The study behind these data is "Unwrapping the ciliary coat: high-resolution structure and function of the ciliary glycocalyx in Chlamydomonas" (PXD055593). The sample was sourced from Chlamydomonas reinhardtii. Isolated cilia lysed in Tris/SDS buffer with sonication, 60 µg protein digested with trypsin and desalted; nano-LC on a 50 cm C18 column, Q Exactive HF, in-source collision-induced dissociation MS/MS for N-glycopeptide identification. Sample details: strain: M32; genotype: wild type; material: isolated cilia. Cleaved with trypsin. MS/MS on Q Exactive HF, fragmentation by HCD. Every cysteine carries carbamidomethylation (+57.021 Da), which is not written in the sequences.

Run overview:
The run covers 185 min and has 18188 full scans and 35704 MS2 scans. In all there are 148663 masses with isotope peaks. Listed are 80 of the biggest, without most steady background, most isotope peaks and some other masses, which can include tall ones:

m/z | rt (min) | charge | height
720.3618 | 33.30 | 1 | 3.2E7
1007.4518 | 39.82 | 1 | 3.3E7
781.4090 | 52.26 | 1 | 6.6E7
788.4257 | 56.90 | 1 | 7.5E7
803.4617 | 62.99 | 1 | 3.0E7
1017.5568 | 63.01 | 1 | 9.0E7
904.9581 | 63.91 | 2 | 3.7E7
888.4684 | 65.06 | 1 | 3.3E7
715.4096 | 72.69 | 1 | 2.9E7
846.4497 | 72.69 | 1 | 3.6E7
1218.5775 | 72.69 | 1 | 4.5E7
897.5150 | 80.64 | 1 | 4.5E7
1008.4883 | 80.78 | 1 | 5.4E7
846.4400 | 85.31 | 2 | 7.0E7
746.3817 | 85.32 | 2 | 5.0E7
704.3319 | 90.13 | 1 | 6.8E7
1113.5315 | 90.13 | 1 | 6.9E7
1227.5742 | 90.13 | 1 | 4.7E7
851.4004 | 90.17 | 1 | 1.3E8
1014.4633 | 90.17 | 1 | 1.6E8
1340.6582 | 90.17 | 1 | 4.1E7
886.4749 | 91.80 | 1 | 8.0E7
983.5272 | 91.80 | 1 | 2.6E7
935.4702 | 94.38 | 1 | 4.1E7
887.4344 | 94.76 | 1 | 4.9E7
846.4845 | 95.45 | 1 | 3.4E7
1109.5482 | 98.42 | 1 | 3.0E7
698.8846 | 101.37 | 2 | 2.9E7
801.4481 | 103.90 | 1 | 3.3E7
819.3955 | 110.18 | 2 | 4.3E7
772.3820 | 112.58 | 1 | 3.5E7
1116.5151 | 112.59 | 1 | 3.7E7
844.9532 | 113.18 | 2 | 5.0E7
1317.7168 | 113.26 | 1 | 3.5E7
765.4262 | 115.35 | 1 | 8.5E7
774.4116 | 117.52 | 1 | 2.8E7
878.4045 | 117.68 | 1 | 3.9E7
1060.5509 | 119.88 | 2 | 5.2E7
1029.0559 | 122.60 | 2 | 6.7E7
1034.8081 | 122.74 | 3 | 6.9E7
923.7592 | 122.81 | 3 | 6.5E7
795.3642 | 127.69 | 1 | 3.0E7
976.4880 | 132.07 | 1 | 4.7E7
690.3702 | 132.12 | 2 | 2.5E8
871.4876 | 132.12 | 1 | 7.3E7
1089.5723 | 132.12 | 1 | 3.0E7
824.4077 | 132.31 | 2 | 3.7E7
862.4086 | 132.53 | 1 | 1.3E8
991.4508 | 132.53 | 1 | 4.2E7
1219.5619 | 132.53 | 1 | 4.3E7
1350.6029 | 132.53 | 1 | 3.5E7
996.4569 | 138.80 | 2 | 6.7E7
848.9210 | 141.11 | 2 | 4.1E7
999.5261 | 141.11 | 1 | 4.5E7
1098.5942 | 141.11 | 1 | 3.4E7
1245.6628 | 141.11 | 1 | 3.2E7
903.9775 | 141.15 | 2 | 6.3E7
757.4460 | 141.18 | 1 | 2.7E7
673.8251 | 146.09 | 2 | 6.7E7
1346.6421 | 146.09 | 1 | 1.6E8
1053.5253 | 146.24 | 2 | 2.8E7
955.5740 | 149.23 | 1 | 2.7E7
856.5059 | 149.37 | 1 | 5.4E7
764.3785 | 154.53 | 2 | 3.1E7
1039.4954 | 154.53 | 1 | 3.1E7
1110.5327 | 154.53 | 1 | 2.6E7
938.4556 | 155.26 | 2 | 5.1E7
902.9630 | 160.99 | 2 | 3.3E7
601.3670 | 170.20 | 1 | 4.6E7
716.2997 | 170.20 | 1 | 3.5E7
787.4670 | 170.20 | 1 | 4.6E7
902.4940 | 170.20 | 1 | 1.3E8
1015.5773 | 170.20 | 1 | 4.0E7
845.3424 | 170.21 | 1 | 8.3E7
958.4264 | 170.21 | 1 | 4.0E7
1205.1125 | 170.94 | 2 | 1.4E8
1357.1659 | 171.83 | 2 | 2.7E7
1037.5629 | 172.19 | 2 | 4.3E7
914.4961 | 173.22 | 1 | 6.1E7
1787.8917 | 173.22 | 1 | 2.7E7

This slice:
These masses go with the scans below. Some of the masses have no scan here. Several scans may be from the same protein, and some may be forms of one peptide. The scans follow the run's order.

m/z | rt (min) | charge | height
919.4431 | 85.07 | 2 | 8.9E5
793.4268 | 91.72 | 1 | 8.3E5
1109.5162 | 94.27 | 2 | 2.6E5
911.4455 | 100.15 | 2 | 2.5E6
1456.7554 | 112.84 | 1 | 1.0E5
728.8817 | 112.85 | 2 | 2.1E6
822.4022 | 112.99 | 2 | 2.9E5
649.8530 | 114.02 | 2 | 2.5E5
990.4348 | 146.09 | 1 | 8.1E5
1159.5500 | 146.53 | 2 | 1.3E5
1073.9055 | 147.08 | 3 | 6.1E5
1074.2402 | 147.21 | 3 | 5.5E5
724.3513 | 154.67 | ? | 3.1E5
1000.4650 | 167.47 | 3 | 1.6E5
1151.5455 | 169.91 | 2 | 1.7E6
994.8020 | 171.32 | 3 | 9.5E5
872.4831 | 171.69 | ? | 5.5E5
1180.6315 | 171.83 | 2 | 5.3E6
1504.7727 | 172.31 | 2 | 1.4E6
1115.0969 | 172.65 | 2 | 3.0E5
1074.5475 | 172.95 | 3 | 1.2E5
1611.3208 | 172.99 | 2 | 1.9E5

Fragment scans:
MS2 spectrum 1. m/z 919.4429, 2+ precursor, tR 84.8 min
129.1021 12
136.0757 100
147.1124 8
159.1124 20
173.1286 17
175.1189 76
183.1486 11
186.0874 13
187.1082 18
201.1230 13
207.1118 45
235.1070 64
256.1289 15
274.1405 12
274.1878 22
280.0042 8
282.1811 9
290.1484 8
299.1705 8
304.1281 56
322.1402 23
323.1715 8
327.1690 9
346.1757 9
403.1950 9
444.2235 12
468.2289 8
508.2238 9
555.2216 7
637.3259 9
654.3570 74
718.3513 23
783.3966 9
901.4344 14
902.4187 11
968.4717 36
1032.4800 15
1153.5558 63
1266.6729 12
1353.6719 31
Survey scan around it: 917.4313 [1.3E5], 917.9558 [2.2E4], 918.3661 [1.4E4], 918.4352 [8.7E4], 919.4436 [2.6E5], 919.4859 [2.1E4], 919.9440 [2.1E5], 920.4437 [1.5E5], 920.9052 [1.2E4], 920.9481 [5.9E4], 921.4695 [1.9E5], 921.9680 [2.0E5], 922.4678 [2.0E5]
Ions assigned: 175.1189 -> y1+, 290.1484 -> y2+, 508.2238 -> y4+, 718.3513 -> y6+, 1032.4800 -> y9+, 235.1070 -> b2+, 322.1402 -> b3+, 444.2235 -> y4-CH4SO+, 654.3570 -> y6-CH4SO+, 783.3966 -> y7-CH4SO+, 1153.5558 -> y11-CH4SO+, 1353.6719 -> y13-CH4SO+, 304.1281 -> b3-H2O+, 403.1950 -> b4-H2O+, 207.1118 -> a2+, 159.1124 -> internal SV-CO, 173.1286 -> internal SL-CO, 186.0874 -> internal GQ, 187.1082 -> internal SV, 201.1230 -> internal SL, 256.1289 -> internal SVS-H2O, 274.1405 -> internal SVS, 282.1811 -> internal PIA, 299.1705 -> internal LGQ, 136.0757 -> imm Y
Sequence: YASVSLGQGQEPIAM[Oxidation]DR
Chance of being right: 90%
Could also be: n/a
Source protein: Dynein beta chain, flagellar outer arm (ODA4, Q39565)

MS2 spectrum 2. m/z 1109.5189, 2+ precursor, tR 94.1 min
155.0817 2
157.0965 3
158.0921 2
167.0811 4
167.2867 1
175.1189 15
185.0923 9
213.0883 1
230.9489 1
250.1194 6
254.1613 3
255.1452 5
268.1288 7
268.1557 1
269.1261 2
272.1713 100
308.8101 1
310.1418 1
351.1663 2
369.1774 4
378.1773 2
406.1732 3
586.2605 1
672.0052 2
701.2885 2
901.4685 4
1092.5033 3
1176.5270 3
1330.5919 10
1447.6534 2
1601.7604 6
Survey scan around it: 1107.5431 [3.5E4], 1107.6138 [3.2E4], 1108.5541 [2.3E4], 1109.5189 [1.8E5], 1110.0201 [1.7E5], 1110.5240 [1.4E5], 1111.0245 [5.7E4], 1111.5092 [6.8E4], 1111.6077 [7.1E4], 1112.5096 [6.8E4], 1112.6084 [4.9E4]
Ions assigned: 175.1189 -> y1+, 272.1713 -> y2+, 901.4685 -> y9+, 1447.6534 -> y14+, 1601.7604 -> y16+, 158.0921 -> y1-NH3+, 254.1613 -> y2-H2O+, 255.1452 -> y2-NH3+, 213.0883 -> b2-H2O+, 310.1418 -> b3-H2O+, 155.0817 -> internal PG, 157.0965 -> internal PS-CO, 167.0811 -> internal PS-H2O, 185.0923 -> internal PS, 269.1261 -> internal PGN, 586.2605 -> internal PGPGNY
Sequence: ETPSTTPGPGNYDAGLSSVDPR
Chance of being right: 60%
Could also be: other, 40%
Source protein: Uncharacterized protein (CHLRE_03g171800v5, A8IEJ6), if the peptide is right

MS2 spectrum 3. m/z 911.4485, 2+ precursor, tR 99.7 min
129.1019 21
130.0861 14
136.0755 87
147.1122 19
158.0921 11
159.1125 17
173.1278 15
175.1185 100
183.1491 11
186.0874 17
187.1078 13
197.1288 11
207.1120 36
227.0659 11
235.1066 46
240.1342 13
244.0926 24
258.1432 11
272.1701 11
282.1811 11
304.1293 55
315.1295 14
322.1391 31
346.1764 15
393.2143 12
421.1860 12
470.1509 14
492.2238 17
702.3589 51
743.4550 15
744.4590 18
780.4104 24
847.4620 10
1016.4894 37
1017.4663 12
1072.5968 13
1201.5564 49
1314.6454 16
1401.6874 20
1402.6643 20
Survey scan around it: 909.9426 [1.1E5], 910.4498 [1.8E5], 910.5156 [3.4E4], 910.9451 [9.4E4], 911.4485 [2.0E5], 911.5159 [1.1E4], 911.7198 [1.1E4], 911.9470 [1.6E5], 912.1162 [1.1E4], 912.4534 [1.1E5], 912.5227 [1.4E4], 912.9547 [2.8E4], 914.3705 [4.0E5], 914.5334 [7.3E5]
Relative to scan 1, the neutral mass is about 15.99 Da lighter. Recurring here: scan 1's b2+, b3+ and y1+. Shifted by that mass: that scan's y4+ to 492.2238, y6+ to 702.3589, y9+ to 1016.4894.
Ions assigned: 175.1185 -> y1+, 421.1860 -> y3+, 492.2238 -> y4+, 702.3589 -> y6+, 1016.4894 -> y9+, 1201.5564 -> y11+, 1314.6454 -> y12+, 235.1066 -> b2+, 322.1391 -> b3+, 1401.6874 -> b14+, 158.0921 -> y1-NH3+, 304.1293 -> b3-H2O+, 207.1120 -> a2+, 159.1125 -> internal SV-CO, 186.0874 -> internal GQ, 187.1078 -> internal SV, 240.1342 -> internal ASV-H2O, 258.1432 -> internal ASV, 282.1811 -> internal PIA, 315.1295 -> internal GQE, 136.0755 -> imm Y
Sequence: YASVSLGQGQEPIAMDR
Chance of being right: 99%
Could also be: n/a
Source protein: Dynein beta chain, flagellar outer arm (ODA4, Q39565)

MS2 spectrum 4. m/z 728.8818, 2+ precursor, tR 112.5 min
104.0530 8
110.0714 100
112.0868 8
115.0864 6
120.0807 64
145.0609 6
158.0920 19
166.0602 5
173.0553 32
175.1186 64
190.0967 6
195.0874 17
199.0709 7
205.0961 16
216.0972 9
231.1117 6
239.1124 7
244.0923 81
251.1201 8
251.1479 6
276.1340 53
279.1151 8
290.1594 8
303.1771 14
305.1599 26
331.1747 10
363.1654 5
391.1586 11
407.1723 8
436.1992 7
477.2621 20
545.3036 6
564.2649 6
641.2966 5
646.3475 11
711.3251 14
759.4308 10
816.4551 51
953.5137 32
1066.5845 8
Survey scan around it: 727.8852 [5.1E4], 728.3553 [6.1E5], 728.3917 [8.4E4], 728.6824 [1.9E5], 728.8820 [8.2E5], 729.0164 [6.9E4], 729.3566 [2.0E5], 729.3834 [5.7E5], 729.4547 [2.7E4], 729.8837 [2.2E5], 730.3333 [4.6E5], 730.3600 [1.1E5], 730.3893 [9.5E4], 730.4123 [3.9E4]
Ions assigned: 175.1186 -> y1+, 303.1771 -> y3+, 545.3036 -> y5+, 646.3475 -> y6+, 759.4308 -> y7+, 816.4551 -> y8+, 953.5137 -> y9+, 477.2621 -> y9++, 173.0553 -> b2+, 244.0923 -> b3+, 391.1586 -> b4+, 641.2966 -> b6+, 158.0920 -> y1-NH3+, 145.0609 -> a2+, 216.0972 -> a3+, 363.1654 -> a4+, 195.0874 -> internal HG, 251.1479 -> internal IH, 276.1340 -> internal GAF, 110.0714 -> imm H, 112.0868 -> imm R-NH3, 120.0807 -> imm F
Sequence: DGAFIHGLTLEGAR
Chance of being right: 99%
Could also be: n/a
Source protein: Dynein beta chain, flagellar outer arm (ODA4, Q39565)

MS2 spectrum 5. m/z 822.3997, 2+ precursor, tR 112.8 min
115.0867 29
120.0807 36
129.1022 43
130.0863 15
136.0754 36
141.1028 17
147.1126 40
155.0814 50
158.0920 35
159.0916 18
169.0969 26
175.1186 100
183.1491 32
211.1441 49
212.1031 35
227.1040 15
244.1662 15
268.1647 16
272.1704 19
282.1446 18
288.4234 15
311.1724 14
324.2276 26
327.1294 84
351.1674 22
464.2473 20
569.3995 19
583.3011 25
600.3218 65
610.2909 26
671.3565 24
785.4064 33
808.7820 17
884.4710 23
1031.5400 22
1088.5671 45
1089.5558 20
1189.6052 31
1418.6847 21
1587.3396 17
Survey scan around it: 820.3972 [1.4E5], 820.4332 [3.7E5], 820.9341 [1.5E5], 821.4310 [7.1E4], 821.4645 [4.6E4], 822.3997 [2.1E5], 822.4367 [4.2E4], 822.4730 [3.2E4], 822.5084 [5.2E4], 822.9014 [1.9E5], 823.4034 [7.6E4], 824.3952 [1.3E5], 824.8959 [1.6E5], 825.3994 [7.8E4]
Ions assigned: 175.1186 -> y1+, 600.3218 -> y5+, 671.3565 -> y6+, 785.4064 -> y7+, 884.4710 -> y8+, 1031.5400 -> y9+, 1088.5671 -> y10+, 1189.6052 -> y11+, 1418.6847 -> y14+, 158.0920 -> y1-NH3+, 583.3011 -> y5-NH3+, 212.1031 -> internal PGG, 327.1294 -> internal PGGD, 120.0807 -> imm F, 159.0916 -> imm W
Sequence: GAPGGDTGFVNAPWAAR
Chance of being right: 99%
Could also be: n/a
Source protein: Uncharacterized protein (CHLRE_03g171800v5, A8IEJ6)

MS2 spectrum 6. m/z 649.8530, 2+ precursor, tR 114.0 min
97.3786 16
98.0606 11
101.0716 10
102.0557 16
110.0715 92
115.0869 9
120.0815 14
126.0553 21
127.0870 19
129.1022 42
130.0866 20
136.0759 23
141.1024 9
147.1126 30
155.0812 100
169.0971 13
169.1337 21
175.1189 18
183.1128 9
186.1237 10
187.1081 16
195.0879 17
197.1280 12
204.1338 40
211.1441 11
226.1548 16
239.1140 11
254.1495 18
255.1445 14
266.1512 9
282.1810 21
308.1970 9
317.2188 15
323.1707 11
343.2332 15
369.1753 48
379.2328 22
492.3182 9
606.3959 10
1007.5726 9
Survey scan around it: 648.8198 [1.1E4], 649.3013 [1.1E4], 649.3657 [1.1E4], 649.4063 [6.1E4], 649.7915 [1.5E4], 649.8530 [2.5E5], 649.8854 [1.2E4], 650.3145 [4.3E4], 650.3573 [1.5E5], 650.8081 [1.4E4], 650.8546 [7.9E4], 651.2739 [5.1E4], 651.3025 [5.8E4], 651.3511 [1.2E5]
Ions assigned: 147.1126 -> y1+, 204.1338 -> y2+, 317.2188 -> y3+, 155.0812 -> b2+, 254.1495 -> b3+, 369.1753 -> b4+, 129.1022 -> y1-H2O+, 130.0866 -> y1-NH3+, 186.1237 -> y2-H2O+, 187.1081 -> y2-NH3+, 127.0870 -> a2+, 226.1548 -> a3+, 102.0557 -> imm E
Sequence: PGVDVAGSVEALGK
Chance of being right: 90%
Could also be: n/a
Source protein: Dynein beta chain, flagellar outer arm (ODA4, Q39565)

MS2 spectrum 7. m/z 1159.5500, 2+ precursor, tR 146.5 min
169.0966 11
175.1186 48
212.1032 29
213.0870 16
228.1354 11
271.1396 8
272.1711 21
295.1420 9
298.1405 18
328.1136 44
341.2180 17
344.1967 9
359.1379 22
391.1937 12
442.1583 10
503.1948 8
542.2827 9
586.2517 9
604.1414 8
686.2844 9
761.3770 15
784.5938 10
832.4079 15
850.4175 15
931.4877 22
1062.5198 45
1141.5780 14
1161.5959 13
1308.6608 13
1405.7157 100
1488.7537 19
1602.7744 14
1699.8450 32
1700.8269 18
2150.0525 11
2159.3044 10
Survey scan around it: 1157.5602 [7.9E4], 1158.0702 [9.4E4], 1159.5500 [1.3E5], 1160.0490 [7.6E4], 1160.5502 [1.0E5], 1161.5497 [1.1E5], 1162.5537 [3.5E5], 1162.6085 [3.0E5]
Ions assigned: 175.1186 -> y1+, 391.1937 -> y3+, 761.3770 -> y6+, 832.4079 -> y7+, 931.4877 -> y8+, 1062.5198 -> y9+, 1161.5959 -> y10+, 1308.6608 -> y11+, 1405.7157 -> y12+, 228.1354 -> b2+, 1488.7537 -> y13-CH4SO+, 1699.8450 -> y15-CH4SO+, 212.1032 -> internal NP, 213.0870 -> internal PD, 328.1136 -> internal PDD, 344.1967 -> internal PFV, 359.1379 -> internal PNM[Oxidation], 442.1583 -> internal NPDD
Sequence: INPDDPNM[Oxidation]PFVMVAIQESER
Chance of being right: 99%
Could also be: n/a
Source protein: Dynein beta chain, flagellar outer arm (ODA4, Q39565)

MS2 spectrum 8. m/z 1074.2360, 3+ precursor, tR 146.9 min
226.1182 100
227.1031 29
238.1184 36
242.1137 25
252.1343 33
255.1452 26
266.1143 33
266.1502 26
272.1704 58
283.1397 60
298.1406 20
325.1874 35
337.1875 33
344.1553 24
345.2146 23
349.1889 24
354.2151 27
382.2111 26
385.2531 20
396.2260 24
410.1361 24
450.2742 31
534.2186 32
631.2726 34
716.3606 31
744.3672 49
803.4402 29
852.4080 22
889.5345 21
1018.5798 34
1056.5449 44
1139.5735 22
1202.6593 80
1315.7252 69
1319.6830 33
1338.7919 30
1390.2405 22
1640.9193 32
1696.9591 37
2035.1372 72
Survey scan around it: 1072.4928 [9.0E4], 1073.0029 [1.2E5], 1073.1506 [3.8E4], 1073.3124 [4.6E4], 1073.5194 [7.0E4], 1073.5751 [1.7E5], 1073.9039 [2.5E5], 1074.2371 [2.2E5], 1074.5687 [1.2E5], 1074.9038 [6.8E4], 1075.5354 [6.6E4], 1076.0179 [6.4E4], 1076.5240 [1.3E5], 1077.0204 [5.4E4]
Ions assigned: 272.1704 -> y2+, 385.2531 -> y3+, 803.4402 -> y7+, 1202.6593 -> y11+, 1315.7252 -> y12+, 1696.9591 -> y16+, 2035.1372 -> y20+, 344.1553 -> b4+, 255.1452 -> y2-NH3+, 1056.5449 -> y10-H2O+, 226.1182 -> internal PGA, 242.1137 -> internal PGS, 252.1343 -> internal GPP, 283.1397 -> internal QGP, 325.1874 -> internal PQV, 349.1889 -> internal GPPP, 396.2260 -> internal LGPQ, 534.2186 -> internal PGSYE, 631.2726 -> internal PPGSYE
Sequence: GTQGPPPGSYELPGALGPQVIKPSSPSFSLPR as its M+2 isotope
Chance of being right: 90%
Could also be: n/a
Source protein: Uncharacterized protein (CHLRE_03g171800v5, A8IEJ6)

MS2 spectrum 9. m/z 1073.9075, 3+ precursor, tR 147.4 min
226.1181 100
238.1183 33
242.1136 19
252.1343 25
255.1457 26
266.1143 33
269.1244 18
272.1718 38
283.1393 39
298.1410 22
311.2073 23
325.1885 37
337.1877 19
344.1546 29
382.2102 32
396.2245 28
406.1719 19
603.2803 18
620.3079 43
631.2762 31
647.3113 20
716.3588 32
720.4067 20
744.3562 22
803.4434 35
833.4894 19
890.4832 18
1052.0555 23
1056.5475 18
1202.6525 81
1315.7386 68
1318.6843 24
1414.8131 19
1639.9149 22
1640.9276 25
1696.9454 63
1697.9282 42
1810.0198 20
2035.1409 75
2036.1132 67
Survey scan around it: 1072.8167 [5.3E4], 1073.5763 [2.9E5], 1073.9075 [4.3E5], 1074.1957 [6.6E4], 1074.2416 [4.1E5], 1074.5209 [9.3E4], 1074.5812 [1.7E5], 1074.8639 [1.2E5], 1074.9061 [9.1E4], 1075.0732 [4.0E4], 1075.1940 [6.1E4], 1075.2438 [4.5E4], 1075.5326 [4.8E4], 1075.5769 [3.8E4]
Ions assigned: 272.1718 -> y2+, 803.4434 -> y7+, 890.4832 -> y8+, 1202.6525 -> y11+, 1315.7386 -> y12+, 1414.8131 -> y13+, 1639.9149 -> y15+, 1696.9454 -> y16+, 1810.0198 -> y17+, 2035.1409 -> y20+, 344.1546 -> b4+, 255.1457 -> y2-NH3+, 1056.5475 -> y10-H2O+, 269.1244 -> b3-H2O+, 226.1181 -> internal PGA, 242.1136 -> internal PGS, 252.1343 -> internal GPP, 283.1393 -> internal QGP, 325.1885 -> internal PQV, 382.2102 -> internal GPQV, 396.2245 -> internal LGPQ, 603.2803 -> internal PSSPSF, 631.2762 -> internal PPGSYE, 1640.9276 -> y15+ 13C
Sequence: GTQGPPPGSYELPGALGPQVIKPSSPSFSLPR as its M+1 isotope
Chance of being right: 90%
Could also be: n/a
Source protein: Uncharacterized protein (CHLRE_03g171800v5, A8IEJ6)

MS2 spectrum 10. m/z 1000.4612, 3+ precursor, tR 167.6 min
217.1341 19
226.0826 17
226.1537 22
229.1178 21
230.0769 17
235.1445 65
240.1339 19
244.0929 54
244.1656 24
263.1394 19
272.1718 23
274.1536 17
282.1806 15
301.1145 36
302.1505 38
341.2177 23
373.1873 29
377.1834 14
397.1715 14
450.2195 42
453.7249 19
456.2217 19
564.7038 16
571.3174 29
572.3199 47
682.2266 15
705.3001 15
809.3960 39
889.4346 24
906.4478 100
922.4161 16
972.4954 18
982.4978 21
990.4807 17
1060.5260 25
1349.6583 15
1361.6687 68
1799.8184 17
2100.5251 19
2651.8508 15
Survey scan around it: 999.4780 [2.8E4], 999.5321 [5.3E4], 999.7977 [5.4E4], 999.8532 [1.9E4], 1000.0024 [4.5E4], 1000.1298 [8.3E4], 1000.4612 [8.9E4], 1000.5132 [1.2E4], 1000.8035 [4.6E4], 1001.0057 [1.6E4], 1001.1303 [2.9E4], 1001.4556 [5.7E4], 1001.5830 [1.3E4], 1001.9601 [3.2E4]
Ions assigned: 809.3960 -> y7+, 906.4478 -> y8+, 453.7249 -> y8++, 263.1394 -> b2+, 377.1834 -> b3+, 889.4346 -> y8-NH3+, 1060.5260 -> y10-CH4SO+, 1361.6687 -> y13-CH4SO+, 235.1445 -> a2+, 301.1145 -> internal NEG, 302.1505 -> internal FPG, 373.1873 -> internal PGFA
Sequence: YVNEGLLDNMEFFPGFAM[Oxidation]PPNTANHR as its M+2 isotope
Chance of being right: 30%
Could also be: YVNEGLLDNM[Oxidation]EFFPGFAMPPNTANHR as its M+2 isotope, 15%; YVNEGLLDN[Deamidated]M[Oxidation]EFFPGFAMPPNTANHR as its M+1 isotope, 10%; other, 45%
Source protein: Dynein beta chain, flagellar outer arm (ODA4, Q39565), if the peptide is right

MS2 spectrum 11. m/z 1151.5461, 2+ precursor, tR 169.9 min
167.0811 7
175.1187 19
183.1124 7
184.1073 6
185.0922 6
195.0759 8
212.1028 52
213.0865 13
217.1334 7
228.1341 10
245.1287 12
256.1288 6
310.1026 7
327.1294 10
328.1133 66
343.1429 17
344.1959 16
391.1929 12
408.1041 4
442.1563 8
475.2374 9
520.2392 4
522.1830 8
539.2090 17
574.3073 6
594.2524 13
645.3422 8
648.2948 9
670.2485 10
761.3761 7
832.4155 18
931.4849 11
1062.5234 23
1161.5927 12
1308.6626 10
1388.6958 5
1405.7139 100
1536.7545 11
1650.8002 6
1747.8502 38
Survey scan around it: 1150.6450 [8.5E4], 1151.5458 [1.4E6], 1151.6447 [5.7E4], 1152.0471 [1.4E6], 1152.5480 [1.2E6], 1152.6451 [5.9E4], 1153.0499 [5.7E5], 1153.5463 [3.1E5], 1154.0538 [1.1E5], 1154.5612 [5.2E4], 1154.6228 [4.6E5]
Compared with scan 7, the neutral mass is about 16.01 Da lighter. Recurring here: scan 7's y3+, y6+, y7+, y8+, y9+, y10+, y11+ and y12+.
Ions assigned: 175.1187 -> y1+, 391.1929 -> y3+, 520.2392 -> y4+, 648.2948 -> y5+, 761.3761 -> y6+, 832.4155 -> y7+, 931.4849 -> y8+, 1062.5234 -> y9+, 1161.5927 -> y10+, 1308.6626 -> y11+, 1405.7139 -> y12+, 1536.7545 -> y13+, 1650.8002 -> y14+, 1747.8502 -> y15+, 228.1341 -> b2+, 1388.6958 -> y12-NH3+, 184.1073 -> internal NP-CO, 185.0922 -> internal PD-CO, 212.1028 -> internal NP, 213.0865 -> internal PD, 217.1334 -> internal PF-CO, 245.1287 -> internal PF, 327.1294 -> internal NPD, 328.1133 -> internal PDD, 343.1429 -> internal PNM, 344.1959 -> internal PFV, 442.1563 -> internal NPDD, 475.2374 -> internal MPFV, 539.2090 -> internal PDDPN, 574.3073 -> internal PFVMV, 645.3422 -> internal PFVMVA, 670.2485 -> internal PDDPNM
Sequence: INPDDPNMPFVMVAIQESER
Chance of being right: 99%
Could also be: n/a
Source protein: Dynein beta chain, flagellar outer arm (ODA4, Q39565)

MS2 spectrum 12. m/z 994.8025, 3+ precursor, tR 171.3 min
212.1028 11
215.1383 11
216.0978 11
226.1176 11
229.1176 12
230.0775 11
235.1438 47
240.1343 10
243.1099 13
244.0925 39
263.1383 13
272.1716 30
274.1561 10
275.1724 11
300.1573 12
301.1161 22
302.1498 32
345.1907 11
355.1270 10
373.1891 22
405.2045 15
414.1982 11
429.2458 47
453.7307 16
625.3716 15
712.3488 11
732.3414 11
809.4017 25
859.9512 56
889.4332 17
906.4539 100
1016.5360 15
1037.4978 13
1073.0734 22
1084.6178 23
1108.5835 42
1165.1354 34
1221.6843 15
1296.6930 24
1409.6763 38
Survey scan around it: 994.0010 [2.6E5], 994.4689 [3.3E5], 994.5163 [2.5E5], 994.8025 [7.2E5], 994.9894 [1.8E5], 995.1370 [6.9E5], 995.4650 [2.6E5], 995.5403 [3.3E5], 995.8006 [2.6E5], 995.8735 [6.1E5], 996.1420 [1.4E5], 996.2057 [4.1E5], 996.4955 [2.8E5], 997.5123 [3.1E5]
Ions assigned: 712.3488 -> y6+, 809.4017 -> y7+, 405.2045 -> y7++, 906.4539 -> y8+, 453.7307 -> y8++, 1037.4978 -> y9+, 1409.6763 -> y13+, 263.1383 -> b2+, 889.4332 -> y8-NH3+, 235.1438 -> a2+, 300.1573 -> internal EGL, 301.1161 -> internal NEG, 302.1498 -> internal FPG, 373.1891 -> internal PGFA, 414.1982 -> internal NEGL
Sequence: YVNEGLLDNMEFFPGFAMPPNTANHR as its M+1 isotope
Chance of being right: 55%
Could also be: other, 45%
Source protein: Dynein beta chain, flagellar outer arm (ODA4, Q39565), if the peptide is right

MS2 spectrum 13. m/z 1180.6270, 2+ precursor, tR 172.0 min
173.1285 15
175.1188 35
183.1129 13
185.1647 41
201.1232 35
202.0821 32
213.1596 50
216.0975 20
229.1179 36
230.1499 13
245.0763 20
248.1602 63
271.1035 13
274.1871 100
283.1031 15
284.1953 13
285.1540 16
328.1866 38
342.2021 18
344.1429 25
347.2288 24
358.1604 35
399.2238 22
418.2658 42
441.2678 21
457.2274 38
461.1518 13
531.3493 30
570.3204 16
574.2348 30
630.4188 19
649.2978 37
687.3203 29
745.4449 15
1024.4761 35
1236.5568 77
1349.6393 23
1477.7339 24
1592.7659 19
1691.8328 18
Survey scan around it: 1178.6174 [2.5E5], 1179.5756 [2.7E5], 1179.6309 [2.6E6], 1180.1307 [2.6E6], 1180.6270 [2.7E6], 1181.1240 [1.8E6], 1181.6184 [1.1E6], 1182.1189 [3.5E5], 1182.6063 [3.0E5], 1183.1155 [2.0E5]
Ions assigned: 175.1188 -> y1+, 274.1871 -> y2+, 649.2978 -> y5+, 1024.4761 -> y8+, 1236.5568 -> y10+, 1349.6393 -> y11+, 1477.7339 -> y12+, 1592.7659 -> y13+, 1691.8328 -> y14+, 213.1596 -> b2+, 441.2678 -> b4+, 185.1647 -> a2+, 201.1232 -> internal LD-CO, 229.1179 -> internal LD, 245.0763 -> internal DE, 328.1866 -> internal VLD, 344.1429 -> internal DEV, 358.1604 -> internal LDE, 457.2274 -> internal VLDE
Sequence: LVLDEVVDKLPDIFDMEDVR
Chance of being right: 90%
Could also be: n/a
Source protein: Dynein beta chain, flagellar outer arm (ODA4, Q39565)

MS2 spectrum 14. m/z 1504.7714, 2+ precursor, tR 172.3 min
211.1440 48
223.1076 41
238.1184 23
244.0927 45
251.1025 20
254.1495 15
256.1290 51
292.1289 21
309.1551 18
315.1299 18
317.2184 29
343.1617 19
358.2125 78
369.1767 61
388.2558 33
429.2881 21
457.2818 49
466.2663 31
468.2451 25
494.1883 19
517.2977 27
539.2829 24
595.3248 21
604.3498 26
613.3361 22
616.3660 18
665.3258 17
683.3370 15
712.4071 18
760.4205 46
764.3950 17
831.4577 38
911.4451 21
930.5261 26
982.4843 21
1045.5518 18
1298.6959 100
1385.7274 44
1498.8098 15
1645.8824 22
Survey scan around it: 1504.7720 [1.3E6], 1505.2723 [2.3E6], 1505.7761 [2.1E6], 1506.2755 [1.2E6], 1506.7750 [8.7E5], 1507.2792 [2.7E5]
Ions assigned: 317.2184 -> y3+, 388.2558 -> y4+, 517.2977 -> y5+, 616.3660 -> y6+, 760.4205 -> y8+, 831.4577 -> y9+, 930.5261 -> y10+, 1045.5518 -> y11+, 1298.6959 -> y14+, 1385.7274 -> y15+, 1498.8098 -> y16+, 1645.8824 -> y17+, 251.1025 -> b2+, 494.1883 -> b4+, 223.1076 -> a2+, 211.1440 -> internal PI, 238.1184 -> internal ASP-H2O, 244.0927 -> internal QD, 254.1495 -> internal PGV, 256.1290 -> internal ASP, 292.1289 -> internal YQ, 315.1299 -> internal QDA, 343.1617 -> internal SPGT, 358.2125 -> internal PIF, 369.1767 -> internal PGVD, 457.2818 -> internal PIFV, 466.2663 -> internal PGTPI, 468.2451 -> internal PGVDV, 539.2829 -> internal PGVDVA, 604.3498 -> internal PIFVF, 613.3361 -> internal PGTPIF
Sequence: SYQDASPGTPIFVFLSPGVDVAGSVEALGK
Chance of being right: 90%
Could also be: n/a
Source protein: Dynein beta chain, flagellar outer arm (ODA4, Q39565)

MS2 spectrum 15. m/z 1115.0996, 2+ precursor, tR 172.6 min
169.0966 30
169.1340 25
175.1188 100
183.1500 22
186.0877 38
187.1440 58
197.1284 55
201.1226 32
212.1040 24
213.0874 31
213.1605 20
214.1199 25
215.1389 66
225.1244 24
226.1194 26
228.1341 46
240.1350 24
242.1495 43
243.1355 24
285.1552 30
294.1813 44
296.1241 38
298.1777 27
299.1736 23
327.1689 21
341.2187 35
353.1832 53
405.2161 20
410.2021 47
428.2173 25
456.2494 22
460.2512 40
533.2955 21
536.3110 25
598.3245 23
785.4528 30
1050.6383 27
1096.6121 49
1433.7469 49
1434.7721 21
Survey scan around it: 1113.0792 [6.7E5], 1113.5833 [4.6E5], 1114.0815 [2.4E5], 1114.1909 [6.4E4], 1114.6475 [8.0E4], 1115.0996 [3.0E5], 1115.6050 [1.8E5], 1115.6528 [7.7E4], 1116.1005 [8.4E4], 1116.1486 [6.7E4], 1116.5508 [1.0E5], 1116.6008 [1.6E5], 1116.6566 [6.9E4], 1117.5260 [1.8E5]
Ions assigned: 294.1813 -> y2+, 536.3110 -> y4+, 243.1355 -> b2+, 428.2173 -> b4+, 405.2161 -> y3-H2O+, 225.1244 -> b2-H2O+, 353.1832 -> b3-H2O+, 410.2021 -> b4-H2O+, 215.1389 -> a2+, 285.1552 -> internal QGV, 299.1736 -> internal LQG
Sequence: ELQGVIDNLQADLANVLEFK
Chance of being right: 60%
Could also be: other, 40%
Source protein: Uncharacterized protein (CHLRE_07g317850v5, A8I6L8), if the peptide is right

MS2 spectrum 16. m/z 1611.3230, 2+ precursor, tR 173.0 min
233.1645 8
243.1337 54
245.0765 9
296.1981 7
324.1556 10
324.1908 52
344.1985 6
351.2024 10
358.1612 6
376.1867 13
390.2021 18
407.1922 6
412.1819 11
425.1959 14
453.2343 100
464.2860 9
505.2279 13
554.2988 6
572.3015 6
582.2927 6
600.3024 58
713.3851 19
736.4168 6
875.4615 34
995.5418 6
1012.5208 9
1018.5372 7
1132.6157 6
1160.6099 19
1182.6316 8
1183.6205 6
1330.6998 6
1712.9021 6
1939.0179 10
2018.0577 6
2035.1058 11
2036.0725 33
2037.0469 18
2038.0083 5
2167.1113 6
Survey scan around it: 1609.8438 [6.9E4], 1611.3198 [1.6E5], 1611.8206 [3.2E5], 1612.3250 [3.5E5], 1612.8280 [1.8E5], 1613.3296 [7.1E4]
Ions assigned: 351.2024 -> y3+, 464.2860 -> y4+, 875.4615 -> y8+, 1012.5208 -> y9+, 1182.6316 -> y11+, 324.1908 -> b3+, 453.2343 -> b4+, 600.3024 -> b5+, 713.3851 -> b6+, 582.2927 -> b5-H2O+, 296.1981 -> a3+, 243.1337 -> internal LE, 245.0765 -> internal DE, 324.1556 -> internal PPE, 358.1612 -> internal IDE, 376.1867 -> internal FID, 390.2021 -> internal LEF, 412.1819 -> internal PNAE, 505.2279 -> internal EFID
Sequence: [Gln->pyro-Glu]-QVLEFIDEVMPPETPLAFGLHPNAEIGFK
Chance of being right: 90%
Could also be: n/a
Source protein: Dynein beta chain, flagellar outer arm (ODA4, Q39565)

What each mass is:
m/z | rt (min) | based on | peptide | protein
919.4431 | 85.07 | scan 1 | YASVSLGQGQEPIAM[Oxidation]DR | ODA4
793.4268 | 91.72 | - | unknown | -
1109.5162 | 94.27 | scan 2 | ETPSTTPGPGNYDAGLSSVDPR (uncertain) | Uncharacterized protein (A8IEJ6), if the peptide is right
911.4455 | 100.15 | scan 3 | YASVSLGQGQEPIAMDR | ODA4
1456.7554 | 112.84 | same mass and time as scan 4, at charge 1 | DGAFIHGLTLEGAR | ODA4
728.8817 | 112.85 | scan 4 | DGAFIHGLTLEGAR | ODA4
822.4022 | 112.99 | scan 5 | GAPGGDTGFVNAPWAAR | Uncharacterized protein (A8IEJ6)
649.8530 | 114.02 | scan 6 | PGVDVAGSVEALGK | ODA4
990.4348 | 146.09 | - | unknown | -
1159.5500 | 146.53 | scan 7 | INPDDPNM[Oxidation]PFVMVAIQESER | ODA4
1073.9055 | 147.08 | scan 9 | GTQGPPPGSYELPGALGPQVIKPSSPSFSLPR as its M+1 isotope | Uncharacterized protein (A8IEJ6)
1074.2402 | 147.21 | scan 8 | GTQGPPPGSYELPGALGPQVIKPSSPSFSLPR as its M+2 isotope | Uncharacterized protein (A8IEJ6)
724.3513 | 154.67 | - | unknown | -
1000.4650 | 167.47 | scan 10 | YVNEGLLDNMEFFPGFAM[Oxidation]PPNTANHR as its M+2 isotope (only a guess) | ODA4, if the peptide is right
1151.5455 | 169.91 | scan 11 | INPDDPNMPFVMVAIQESER | ODA4
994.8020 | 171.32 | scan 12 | YVNEGLLDNMEFFPGFAMPPNTANHR as its M+1 isotope (uncertain) | ODA4, if the peptide is right
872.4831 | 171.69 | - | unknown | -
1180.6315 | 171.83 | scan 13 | LVLDEVVDKLPDIFDMEDVR | ODA4
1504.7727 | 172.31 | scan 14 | SYQDASPGTPIFVFLSPGVDVAGSVEALGK | ODA4
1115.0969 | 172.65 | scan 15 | ELQGVIDNLQADLANVLEFK (uncertain) | Uncharacterized protein (A8I6L8), if the peptide is right
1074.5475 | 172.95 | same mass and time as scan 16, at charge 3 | [Gln->pyro-Glu]-QVLEFIDEVMPPETPLAFGLHPNAEIGFK | ODA4
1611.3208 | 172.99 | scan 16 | [Gln->pyro-Glu]-QVLEFIDEVMPPETPLAFGLHPNAEIGFK | ODA4

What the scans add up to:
- Scans 1, 3, 4, 6, 7, 11, 13, 14 and 16: 7 peptides of Dynein beta chain, flagellar outer arm (ODA4, Q39565). These scans cover residues 3960-3989, 4000-4016, 4240-4268, 4301-4320, 4323-4342 and 4475-4488 of its 4568 residues. Scans 10 and 12 may belong here too.
- Scans 5, 8 and 9: 2 peptides of Uncharacterized protein (CHLRE_03g171800v5, A8IEJ6). These scans cover residues 2-18 and 161-192 of its 313 residues. Scan 2 may belong here too.